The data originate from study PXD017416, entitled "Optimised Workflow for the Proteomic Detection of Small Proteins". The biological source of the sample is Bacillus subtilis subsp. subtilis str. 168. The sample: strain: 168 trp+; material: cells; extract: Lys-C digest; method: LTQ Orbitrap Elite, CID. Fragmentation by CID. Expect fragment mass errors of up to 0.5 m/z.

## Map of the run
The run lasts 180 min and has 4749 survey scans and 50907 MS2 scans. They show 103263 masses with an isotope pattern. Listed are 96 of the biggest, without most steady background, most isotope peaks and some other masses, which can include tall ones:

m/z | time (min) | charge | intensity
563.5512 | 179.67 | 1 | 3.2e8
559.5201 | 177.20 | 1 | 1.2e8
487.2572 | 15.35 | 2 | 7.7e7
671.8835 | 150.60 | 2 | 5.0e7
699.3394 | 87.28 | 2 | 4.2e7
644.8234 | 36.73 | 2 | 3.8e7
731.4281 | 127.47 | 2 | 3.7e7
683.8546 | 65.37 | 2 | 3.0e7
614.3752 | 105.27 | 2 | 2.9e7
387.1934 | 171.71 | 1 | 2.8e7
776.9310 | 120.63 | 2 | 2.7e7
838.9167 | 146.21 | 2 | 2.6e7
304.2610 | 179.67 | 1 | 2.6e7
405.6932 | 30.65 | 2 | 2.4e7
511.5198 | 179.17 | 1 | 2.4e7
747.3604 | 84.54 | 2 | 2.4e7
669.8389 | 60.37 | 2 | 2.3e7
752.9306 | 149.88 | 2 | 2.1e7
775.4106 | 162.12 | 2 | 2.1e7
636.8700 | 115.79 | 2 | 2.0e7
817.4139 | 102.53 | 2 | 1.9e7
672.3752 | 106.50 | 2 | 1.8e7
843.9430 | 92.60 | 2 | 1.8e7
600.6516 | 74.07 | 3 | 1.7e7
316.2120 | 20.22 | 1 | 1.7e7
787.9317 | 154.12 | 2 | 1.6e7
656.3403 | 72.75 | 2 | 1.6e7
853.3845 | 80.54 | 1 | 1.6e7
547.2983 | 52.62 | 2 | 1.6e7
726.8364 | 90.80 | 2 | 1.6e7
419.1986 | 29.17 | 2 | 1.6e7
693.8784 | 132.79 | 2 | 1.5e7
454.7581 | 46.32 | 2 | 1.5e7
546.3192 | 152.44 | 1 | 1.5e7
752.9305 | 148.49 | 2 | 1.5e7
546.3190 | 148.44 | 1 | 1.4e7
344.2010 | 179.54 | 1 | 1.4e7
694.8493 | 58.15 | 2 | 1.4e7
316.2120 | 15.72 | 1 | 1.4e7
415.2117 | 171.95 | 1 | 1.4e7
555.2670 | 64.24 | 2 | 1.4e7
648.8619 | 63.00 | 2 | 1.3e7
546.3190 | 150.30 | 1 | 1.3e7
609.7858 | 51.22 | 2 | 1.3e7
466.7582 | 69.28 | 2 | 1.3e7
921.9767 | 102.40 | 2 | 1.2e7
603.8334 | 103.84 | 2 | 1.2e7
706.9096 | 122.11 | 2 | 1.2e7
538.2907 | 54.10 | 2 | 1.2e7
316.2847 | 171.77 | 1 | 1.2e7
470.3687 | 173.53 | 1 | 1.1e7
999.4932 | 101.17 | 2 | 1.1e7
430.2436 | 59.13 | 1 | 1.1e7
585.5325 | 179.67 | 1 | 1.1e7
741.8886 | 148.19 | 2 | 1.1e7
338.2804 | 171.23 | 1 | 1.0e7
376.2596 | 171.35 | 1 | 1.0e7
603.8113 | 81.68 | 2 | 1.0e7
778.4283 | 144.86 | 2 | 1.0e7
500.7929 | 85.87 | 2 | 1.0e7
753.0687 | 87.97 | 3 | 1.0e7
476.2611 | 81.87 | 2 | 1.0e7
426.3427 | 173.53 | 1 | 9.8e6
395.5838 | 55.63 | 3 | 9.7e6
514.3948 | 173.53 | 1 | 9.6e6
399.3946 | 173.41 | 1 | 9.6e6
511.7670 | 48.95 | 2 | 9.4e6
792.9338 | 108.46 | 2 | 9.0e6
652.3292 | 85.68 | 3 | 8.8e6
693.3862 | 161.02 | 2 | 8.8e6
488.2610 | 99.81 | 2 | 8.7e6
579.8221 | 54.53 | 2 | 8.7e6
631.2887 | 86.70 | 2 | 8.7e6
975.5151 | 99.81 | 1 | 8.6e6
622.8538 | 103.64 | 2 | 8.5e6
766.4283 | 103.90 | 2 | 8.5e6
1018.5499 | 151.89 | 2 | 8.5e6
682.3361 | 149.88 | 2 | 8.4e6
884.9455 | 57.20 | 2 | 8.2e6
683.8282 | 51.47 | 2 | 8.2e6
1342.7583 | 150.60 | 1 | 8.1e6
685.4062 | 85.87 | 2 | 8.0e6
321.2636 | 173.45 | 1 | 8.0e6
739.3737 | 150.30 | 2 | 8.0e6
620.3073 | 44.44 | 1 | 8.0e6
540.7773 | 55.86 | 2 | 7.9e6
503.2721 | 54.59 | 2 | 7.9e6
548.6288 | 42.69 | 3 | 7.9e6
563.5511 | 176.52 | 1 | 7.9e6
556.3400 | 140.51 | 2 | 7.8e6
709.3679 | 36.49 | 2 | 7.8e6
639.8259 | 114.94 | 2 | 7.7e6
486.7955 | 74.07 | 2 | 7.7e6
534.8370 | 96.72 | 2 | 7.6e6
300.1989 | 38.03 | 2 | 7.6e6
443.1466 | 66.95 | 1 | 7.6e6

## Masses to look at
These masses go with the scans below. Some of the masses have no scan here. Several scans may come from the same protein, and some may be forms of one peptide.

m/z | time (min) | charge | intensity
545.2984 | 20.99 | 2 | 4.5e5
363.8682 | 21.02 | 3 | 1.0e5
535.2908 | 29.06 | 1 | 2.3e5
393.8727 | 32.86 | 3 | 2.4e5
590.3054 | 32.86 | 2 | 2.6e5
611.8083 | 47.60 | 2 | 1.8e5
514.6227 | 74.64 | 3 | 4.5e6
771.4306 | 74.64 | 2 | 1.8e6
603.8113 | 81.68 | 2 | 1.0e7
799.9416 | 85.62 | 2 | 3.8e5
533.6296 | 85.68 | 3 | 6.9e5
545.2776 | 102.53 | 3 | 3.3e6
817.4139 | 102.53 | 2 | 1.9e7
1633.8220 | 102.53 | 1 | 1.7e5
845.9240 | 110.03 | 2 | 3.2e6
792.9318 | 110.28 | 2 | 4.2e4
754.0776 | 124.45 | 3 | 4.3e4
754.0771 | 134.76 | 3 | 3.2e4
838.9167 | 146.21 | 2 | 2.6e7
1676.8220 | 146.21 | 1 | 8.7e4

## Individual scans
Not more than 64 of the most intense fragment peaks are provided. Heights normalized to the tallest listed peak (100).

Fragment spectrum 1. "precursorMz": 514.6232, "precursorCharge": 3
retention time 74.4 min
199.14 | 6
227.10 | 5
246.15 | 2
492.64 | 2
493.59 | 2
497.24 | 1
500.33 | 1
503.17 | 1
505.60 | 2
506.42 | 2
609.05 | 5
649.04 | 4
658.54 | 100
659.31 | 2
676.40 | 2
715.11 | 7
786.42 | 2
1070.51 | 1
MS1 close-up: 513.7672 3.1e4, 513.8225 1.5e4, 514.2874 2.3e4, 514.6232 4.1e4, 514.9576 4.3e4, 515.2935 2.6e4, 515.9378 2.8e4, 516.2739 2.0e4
Top hit: IIVDRLGVDEADVK, 0.90
Fragment ions:
y12++: 658.54
y13++: 715.11
a2+: 199.14
b2+: 227.10
y11++: 609.05
b12++: 649.04
y2+: 246.15

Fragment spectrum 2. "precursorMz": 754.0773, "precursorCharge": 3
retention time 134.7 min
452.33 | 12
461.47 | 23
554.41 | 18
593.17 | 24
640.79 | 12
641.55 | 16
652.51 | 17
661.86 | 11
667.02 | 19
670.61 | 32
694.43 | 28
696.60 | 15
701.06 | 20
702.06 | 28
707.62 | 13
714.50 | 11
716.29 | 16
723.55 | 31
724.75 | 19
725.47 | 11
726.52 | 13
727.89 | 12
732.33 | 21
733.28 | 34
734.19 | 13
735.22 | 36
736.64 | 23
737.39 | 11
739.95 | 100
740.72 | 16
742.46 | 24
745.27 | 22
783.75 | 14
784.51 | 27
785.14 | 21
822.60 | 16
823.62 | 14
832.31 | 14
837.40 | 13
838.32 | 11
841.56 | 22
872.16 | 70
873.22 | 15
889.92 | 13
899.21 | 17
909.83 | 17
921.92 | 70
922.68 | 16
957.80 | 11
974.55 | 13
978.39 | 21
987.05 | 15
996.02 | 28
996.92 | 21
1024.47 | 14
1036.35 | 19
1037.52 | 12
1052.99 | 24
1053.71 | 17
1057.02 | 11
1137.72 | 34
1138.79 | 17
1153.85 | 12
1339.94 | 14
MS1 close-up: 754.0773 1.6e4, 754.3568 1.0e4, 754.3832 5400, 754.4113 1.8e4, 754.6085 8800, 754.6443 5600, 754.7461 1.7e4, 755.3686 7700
Top hit: [+43.0058]-IIVDRLGVDEADVKLEASFK, 0.85
Fragment ions:
y8+: 921.92
b12++: 670.61
y18++: 996.02
y6+: 694.43
y19++: 1052.99
y8++: 461.47
y10++: 554.41
y7+: 822.60
b9+: 1024.47
b10+: 1153.85
y4+: 452.33

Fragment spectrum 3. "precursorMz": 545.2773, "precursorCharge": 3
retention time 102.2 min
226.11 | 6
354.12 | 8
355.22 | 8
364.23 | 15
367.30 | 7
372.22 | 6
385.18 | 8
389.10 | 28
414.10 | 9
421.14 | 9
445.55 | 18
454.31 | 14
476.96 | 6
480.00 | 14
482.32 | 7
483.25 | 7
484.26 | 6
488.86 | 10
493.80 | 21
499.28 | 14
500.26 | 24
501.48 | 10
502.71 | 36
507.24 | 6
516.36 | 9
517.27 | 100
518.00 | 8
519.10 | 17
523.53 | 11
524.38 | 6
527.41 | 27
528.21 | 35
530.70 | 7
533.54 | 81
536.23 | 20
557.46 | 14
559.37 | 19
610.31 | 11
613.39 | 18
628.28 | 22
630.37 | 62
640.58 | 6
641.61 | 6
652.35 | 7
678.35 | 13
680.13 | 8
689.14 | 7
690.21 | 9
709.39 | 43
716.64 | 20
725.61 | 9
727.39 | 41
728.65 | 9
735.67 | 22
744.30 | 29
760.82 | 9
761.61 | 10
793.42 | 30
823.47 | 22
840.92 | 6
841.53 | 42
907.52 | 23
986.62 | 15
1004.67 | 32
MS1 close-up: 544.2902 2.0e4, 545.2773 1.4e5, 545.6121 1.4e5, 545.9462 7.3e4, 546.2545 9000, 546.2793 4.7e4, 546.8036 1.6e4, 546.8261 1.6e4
Top hit: IATVGDAVNYIQNQQ, 0.99
Fragment ions:
y4+: 517.27
y5+: 630.37
b9+: 841.53
b8+: 727.39
b10++: 502.71
b10+: 1004.67
y6+: 793.42
b14++: 744.30
y3+: 389.10
y4-NH3+: 500.26
y7+: 907.52
b9-H2O+: 823.47
b7+: 628.28
b10-H2O++: 493.80
b11++: 559.37
y5-NH3+: 613.39
b8++: 364.23
b6+: 557.46
y4-H2O+: 499.28
b7-H2O+: 610.31
b9++: 421.14
b8-H2O++: 355.22
b4+: 385.18
b4-H2O+: 367.30
y3-NH3+: 372.22

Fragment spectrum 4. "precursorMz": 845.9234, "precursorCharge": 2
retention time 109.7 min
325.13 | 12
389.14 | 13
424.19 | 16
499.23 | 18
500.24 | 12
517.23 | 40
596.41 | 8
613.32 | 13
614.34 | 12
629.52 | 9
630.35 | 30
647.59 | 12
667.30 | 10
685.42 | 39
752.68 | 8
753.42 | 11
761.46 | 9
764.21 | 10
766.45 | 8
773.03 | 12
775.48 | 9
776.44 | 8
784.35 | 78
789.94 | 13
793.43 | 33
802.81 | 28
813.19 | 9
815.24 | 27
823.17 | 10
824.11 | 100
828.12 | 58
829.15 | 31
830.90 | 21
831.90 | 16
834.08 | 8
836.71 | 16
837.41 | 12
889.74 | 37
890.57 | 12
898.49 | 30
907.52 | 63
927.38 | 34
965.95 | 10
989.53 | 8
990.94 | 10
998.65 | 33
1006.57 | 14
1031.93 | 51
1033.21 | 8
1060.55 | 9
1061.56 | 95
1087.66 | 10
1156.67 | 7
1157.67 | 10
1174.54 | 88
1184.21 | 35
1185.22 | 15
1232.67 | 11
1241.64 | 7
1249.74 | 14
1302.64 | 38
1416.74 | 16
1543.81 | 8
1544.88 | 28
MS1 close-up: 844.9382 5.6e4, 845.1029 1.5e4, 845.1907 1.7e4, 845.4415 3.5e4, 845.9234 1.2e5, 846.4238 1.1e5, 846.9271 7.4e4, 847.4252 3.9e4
Compared with scan 3, this peptide measures about 57.02 Da heavier. The peaks in common include that scan's y3+, y4+, y5+, y6+ and y7+. Shifted by that mass: scan 3's b6+ to 614.34, b7+ to 685.42, b8+ to 784.35, b9+ to 898.49, b10+ to 1061.56.
Top hit: [+57.0215]-IATVGDAVNYIQNQQ, 0.70
Fragment ions:
b10+: 1061.56
b11+: 1174.54
b8+: 784.35
y7+: 907.52
y4+: 517.23
b7+: 685.42
b12+: 1302.64
y6+: 793.43
y5+: 630.35
b9+: 898.49
b14+: 1544.88
b5+ or y4-H2O+: 499.23
b4-H2O+: 424.19
b13+: 1416.74
y11+: 1249.74
y8+: 1006.57
y3+: 389.14
y5-NH3+: 613.32
b6+: 614.34
b3-H2O+: 325.13
y11-NH3+: 1232.67
b11-NH3+: 1157.67
b7-H2O+: 667.30
y9-NH3+: 1060.55
y6-H2O+: 775.48
b8-H2O+: 766.45
y8-NH3+: 989.53
b6-H2O+: 596.41
b11-H2O+: 1156.67

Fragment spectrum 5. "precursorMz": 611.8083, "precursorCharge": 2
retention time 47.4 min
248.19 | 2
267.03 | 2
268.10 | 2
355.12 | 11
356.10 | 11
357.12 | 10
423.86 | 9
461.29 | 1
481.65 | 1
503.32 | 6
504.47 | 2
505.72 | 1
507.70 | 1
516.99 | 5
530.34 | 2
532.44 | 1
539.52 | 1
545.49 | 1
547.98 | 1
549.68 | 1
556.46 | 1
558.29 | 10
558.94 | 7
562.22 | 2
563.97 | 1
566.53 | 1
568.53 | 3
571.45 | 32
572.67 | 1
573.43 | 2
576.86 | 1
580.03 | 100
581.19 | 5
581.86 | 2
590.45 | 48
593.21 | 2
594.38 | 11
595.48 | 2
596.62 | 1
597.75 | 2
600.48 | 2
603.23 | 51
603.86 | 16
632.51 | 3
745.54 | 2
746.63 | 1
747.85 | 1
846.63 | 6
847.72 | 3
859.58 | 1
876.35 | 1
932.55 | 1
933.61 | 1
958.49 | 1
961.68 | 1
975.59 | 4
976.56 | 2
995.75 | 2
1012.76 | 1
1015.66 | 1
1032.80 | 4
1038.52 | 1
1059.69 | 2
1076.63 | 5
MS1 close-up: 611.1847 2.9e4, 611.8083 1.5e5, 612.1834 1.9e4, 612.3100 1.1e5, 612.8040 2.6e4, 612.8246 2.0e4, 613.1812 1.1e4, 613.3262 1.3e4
Top hit: [+43.0058]-M[+15.9949]ADTLERVTK, 0.90
Fragment ions:
precursor-H2O++: 603.23
y7++: 423.86
y7+: 846.63
y4+: 503.32
y9++: 516.99
b9+: 1076.63
b8+: 975.59
y9+: 1032.80
y5+: 632.51
y7+ isotope: 847.72
y6+: 745.54
y2+: 248.19
y4+ isotope: 504.47
b8+ isotope: 976.56
y6+ isotope: 746.63

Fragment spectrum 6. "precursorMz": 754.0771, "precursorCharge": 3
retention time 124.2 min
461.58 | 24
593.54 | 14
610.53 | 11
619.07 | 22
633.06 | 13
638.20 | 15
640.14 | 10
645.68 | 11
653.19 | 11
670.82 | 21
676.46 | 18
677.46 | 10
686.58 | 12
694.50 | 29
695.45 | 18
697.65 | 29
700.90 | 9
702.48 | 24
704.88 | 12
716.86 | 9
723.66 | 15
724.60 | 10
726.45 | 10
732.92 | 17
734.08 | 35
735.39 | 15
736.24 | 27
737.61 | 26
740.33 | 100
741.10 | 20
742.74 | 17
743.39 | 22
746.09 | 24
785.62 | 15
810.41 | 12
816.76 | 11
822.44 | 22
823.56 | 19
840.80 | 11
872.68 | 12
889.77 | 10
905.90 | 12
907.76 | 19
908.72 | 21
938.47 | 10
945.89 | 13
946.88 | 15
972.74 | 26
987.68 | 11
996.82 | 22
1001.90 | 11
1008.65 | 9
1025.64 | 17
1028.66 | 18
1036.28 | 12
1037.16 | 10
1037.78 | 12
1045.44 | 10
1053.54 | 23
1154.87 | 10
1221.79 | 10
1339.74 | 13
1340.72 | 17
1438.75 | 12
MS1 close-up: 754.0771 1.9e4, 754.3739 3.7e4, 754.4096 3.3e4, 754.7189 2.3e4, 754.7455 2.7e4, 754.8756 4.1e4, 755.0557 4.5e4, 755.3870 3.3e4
Top hit: [+43.0058]-IIVDRLGVDEADVKLEASFK, 0.85
Fragment ions:
y6+: 694.50
y11++: 619.07
y7+: 822.44
y12++ or y6-H2O+: 676.46
b6-H2O+: 735.39
y17++: 946.88
b12+: 1339.74
b13+: 1438.75
b7+: 810.41
b15++: 840.80

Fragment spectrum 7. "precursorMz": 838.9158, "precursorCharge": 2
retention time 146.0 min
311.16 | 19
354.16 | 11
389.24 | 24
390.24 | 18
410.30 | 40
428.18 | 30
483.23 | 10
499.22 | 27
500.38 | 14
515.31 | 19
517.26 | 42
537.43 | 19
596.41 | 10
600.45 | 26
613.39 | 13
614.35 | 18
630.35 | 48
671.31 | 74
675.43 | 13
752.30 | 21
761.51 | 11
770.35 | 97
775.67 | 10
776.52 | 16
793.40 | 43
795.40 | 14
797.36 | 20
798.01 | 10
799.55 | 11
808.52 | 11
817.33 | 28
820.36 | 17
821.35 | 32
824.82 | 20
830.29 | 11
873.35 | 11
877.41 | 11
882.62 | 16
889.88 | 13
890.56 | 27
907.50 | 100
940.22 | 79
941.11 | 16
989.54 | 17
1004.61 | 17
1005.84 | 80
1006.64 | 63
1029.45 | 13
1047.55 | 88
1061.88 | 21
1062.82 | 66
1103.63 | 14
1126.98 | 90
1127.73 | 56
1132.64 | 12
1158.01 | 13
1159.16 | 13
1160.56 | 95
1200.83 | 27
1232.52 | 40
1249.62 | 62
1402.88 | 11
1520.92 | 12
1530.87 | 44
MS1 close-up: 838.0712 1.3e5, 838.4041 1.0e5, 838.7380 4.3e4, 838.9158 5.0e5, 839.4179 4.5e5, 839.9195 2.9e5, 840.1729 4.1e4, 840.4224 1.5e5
Against scan 3, this peptide measures about 43.01 Da heavier. Recurring here: scan 3's y3+, y4+, y5+, y6+ and y7+. Moved by the same mass: that scan's b4+ to 428.18, b6+ to 600.45, b7+ to 671.31, b8+ to 770.35, b10+ to 1047.55.
Top hit: [+43.0058]-IATVGDAVNYIQNQQ, 0.85
Fragment ions:
y7+: 907.50
b8+: 770.35
b11+: 1160.56
b10+: 1047.55
b7+: 671.31
y11+: 1249.62
y5+: 630.35
b14+: 1530.87
y6+: 793.40
y4+: 517.26
b4-H2O+: 410.30
b4+: 428.18
y4-H2O+: 499.22
b6+: 600.45
y3+: 389.24
b8-H2O+: 752.30
b3-H2O+: 311.16
y8-NH3+: 989.54
b10-H2O+: 1029.45
y5-NH3+: 613.39
a11+: 1132.64
y14+: 1520.92
precursor-H2O++: 830.29
b13+: 1402.88

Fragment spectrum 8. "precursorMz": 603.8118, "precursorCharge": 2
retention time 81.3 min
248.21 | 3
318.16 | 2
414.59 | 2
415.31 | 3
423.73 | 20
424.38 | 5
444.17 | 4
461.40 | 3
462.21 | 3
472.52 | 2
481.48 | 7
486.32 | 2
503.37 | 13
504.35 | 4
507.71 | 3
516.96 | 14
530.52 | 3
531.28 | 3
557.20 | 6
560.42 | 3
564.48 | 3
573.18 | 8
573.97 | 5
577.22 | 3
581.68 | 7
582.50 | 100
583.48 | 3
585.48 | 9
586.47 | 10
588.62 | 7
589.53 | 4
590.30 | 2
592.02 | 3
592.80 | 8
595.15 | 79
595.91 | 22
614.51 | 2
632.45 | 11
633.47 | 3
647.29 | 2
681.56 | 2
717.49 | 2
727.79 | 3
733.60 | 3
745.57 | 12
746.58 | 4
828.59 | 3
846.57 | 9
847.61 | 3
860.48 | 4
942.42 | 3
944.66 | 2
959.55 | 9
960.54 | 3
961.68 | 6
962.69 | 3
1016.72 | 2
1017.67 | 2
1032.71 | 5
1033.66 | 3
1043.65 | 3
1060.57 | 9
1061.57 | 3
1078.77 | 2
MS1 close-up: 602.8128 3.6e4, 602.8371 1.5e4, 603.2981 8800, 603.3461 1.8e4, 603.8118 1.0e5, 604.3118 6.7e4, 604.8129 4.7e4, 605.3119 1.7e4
Against scan 5, this peptide measures about 15.99 Da lighter. Recurring here: scan 5's y2+, y4+, y5+, y6+, y7+, y7++, y9+ and y9++. Shifted by that mass: scan 5's b8+ to 959.55, b9+ to 1060.57.
Top hit: [+43.0058]-MADTLERVTK, 0.90
Fragment ions:
precursor-H2O++: 595.15
y7++: 423.73
y9++: 516.96
y4+: 503.37
y6+: 745.57
y5+: 632.45
b8+: 959.55
y7+: 846.57
b9+: 1060.57
y8+: 961.68
y9+: 1032.71
b7+: 860.48
b4-H2O+: 444.17
y4+ isotope: 504.35
y6+ isotope: 746.58
b9+ isotope: 1061.57
b9-NH3+: 1043.65
y2+: 248.21
y7+ isotope: 847.61
y9+ isotope: 1033.66
b8+ isotope: 960.54
y5+ isotope: 633.47
b8-NH3+: 942.42
y8+ isotope: 962.69
y7-H2O+: 828.59
y8-NH3+: 944.66
y5-H2O+: 614.51
y4-NH3+: 486.32

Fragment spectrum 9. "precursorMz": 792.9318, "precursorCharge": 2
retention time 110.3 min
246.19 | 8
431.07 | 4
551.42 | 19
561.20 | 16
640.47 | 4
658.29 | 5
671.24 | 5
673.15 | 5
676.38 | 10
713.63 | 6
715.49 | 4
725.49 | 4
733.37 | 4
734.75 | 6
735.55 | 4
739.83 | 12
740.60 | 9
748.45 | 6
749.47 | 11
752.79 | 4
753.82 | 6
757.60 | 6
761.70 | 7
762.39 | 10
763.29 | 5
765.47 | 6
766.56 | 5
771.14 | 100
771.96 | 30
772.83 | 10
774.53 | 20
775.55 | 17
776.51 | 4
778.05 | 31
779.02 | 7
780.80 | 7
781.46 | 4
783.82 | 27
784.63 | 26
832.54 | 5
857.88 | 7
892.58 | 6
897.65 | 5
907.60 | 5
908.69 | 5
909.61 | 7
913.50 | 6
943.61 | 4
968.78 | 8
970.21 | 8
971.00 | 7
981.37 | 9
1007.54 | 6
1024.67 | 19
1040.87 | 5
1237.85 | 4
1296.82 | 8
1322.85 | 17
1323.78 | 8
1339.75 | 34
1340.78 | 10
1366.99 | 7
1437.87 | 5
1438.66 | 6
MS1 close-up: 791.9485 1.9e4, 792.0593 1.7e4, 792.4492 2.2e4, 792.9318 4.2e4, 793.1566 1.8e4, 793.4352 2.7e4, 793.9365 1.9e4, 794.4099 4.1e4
Top hit: [+43.0058]-IIVDRLGVDEADVK, 0.85
Fragment ions:
b12+: 1339.75
precursor-H2O++: 783.82
y10++: 551.42
b9+: 1024.67
b12-NH3+: 1322.85
y5+: 561.20
b12+ isotope: 1340.78
y6+: 676.38
b12-NH3+ isotope: 1323.78
y2+: 246.19
b8+: 909.61
b13+: 1438.66
b9-NH3+: 1007.54
b8-NH3+: 892.58
y8+: 832.54
b5+: 640.47
a6+: 725.49

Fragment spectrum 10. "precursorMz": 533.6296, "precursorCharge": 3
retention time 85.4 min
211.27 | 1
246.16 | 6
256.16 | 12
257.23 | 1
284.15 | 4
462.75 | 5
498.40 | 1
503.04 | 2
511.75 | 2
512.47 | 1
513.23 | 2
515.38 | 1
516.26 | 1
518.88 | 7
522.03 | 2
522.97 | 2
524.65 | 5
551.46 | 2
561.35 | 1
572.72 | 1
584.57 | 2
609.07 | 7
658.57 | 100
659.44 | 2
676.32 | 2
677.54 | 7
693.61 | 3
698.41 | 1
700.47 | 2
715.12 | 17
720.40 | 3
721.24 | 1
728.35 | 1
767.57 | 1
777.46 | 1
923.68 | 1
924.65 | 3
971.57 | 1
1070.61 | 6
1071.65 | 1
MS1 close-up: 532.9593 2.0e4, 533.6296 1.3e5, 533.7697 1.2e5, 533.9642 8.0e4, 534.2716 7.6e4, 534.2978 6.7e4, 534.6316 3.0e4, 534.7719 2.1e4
Against scan 1, the neutral mass is about 57.02 Da heavier. Recurring here: scan 1's y2+, y11++, y12++ and y13++. Shifted by that mass, divided by the ion's charge: that scan's b2+ to 284.15, b12++ to 677.54.
Top hit: [+57.0215]-IIVDRLGVDEADVK, 0.85
Fragment ions:
y12++: 658.57
y13++: 715.12
a2+: 256.16
y11++: 609.07
b12++: 677.54
y2+: 246.16
b8++: 462.75
b2+: 284.15

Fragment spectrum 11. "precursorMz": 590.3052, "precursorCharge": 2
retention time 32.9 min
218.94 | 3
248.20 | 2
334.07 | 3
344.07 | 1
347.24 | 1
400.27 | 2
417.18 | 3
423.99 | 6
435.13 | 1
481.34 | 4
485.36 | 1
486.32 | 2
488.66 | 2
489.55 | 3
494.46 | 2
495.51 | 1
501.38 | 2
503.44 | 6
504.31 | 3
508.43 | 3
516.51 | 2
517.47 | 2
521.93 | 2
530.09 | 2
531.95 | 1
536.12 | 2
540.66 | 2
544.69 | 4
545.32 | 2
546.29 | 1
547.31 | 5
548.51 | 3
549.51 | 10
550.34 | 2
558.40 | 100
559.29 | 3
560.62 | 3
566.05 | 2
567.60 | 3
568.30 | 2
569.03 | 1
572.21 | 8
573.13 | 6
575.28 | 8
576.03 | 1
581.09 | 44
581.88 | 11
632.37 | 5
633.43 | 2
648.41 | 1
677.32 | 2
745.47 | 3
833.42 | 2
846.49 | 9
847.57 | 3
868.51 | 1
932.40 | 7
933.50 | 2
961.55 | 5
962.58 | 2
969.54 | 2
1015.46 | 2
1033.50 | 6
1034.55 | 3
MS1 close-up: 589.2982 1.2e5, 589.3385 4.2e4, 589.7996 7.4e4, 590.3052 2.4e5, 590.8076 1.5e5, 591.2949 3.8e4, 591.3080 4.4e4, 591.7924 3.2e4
Compared with scan 5, this peptide measures about 43.01 Da lighter. The peaks in common include scan 5's y2+, y4+, y5+, y6+ and y7+. Shifted by that mass: scan 5's b8+ to 932.40, b9+ to 1033.50.
Top hit: M[+15.9949]ADTLERVTK, 0.99
Fragment ions:
precursor-H2O++: 581.09
y7+: 846.49
b8+: 932.40
y4+: 503.44
b9+: 1033.50
y8+: 961.55
y5+: 632.37
y8++: 481.34
y7+ isotope: 847.57
y6+: 745.47
b3+: 334.07
y4+ isotope: 504.31
b9+ isotope: 1034.55
b2+: 218.94
b4-H2O+: 417.18
b7+: 833.42
b6+: 677.32
b8+ isotope: 933.50
y2+: 248.20
y5+ isotope: 633.43
y8+ isotope: 962.58
y3+: 347.24

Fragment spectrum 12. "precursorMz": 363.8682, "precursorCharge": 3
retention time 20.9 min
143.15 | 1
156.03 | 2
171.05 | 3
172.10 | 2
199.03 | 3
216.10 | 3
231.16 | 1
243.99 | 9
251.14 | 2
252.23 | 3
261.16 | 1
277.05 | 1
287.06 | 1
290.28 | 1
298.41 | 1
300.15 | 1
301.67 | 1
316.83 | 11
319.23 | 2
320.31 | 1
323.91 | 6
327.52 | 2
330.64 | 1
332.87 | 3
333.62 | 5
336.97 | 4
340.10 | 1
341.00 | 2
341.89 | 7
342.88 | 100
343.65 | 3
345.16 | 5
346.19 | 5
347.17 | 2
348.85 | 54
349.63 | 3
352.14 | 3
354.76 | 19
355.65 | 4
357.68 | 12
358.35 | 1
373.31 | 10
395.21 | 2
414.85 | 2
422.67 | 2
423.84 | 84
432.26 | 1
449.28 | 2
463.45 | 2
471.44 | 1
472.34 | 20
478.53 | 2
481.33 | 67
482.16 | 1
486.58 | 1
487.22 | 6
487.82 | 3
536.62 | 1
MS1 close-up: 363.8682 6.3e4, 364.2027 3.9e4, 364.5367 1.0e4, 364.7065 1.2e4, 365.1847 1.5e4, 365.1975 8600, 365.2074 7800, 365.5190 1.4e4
Top hit: [+57.0215]-ADTLERVTK, 0.85
Fragment ions:
y7++: 423.84
y8++: 481.33
b8++ or y8-H2O++: 472.34
y5++: 316.83
y6++: 373.31
b2+: 243.99
b3+: 345.16
a2+: 216.10
y4++: 252.23

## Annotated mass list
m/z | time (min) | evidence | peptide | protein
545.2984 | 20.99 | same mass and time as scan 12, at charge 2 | [+57.0215]-ADTLERVTK | acpA
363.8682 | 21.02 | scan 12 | [+57.0215]-ADTLERVTK | acpA
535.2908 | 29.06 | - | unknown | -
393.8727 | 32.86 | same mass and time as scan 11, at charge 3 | M[+15.9949]ADTLERVTK | acpA
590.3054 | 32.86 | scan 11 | M[+15.9949]ADTLERVTK | acpA
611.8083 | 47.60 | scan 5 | [+43.0058]-M[+15.9949]ADTLERVTK | acpA
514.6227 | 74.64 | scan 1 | IIVDRLGVDEADVK | acpA
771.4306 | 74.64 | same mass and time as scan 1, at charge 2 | IIVDRLGVDEADVK | acpA
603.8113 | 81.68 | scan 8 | [+43.0058]-MADTLERVTK | acpA
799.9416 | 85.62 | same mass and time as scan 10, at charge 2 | [+57.0215]-IIVDRLGVDEADVK | acpA
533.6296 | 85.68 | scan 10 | [+57.0215]-IIVDRLGVDEADVK | acpA
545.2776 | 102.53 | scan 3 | IATVGDAVNYIQNQQ | acpA
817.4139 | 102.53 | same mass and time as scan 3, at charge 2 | IATVGDAVNYIQNQQ | acpA
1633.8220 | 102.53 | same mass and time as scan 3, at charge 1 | IATVGDAVNYIQNQQ | acpA
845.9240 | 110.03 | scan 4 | [+57.0215]-IATVGDAVNYIQNQQ (uncertain) | acpA, if the peptide is right
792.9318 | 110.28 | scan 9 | [+43.0058]-IIVDRLGVDEADVK | acpA
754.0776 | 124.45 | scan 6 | [+43.0058]-IIVDRLGVDEADVKLEASFK | acpA
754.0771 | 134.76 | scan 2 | [+43.0058]-IIVDRLGVDEADVKLEASFK | acpA
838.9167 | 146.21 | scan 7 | [+43.0058]-IATVGDAVNYIQNQQ | acpA
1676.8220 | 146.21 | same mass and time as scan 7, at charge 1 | [+43.0058]-IATVGDAVNYIQNQQ | acpA

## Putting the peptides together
- Scans 1, 2, 3, 5, 6, 7, 8, 9, 10, 11 and 12: 5 peptides of Acyl carrier protein (acpA, P80643). These scans cover residues 1-30 and 63-77 of its 77 residues. Scan 4 may belong here too.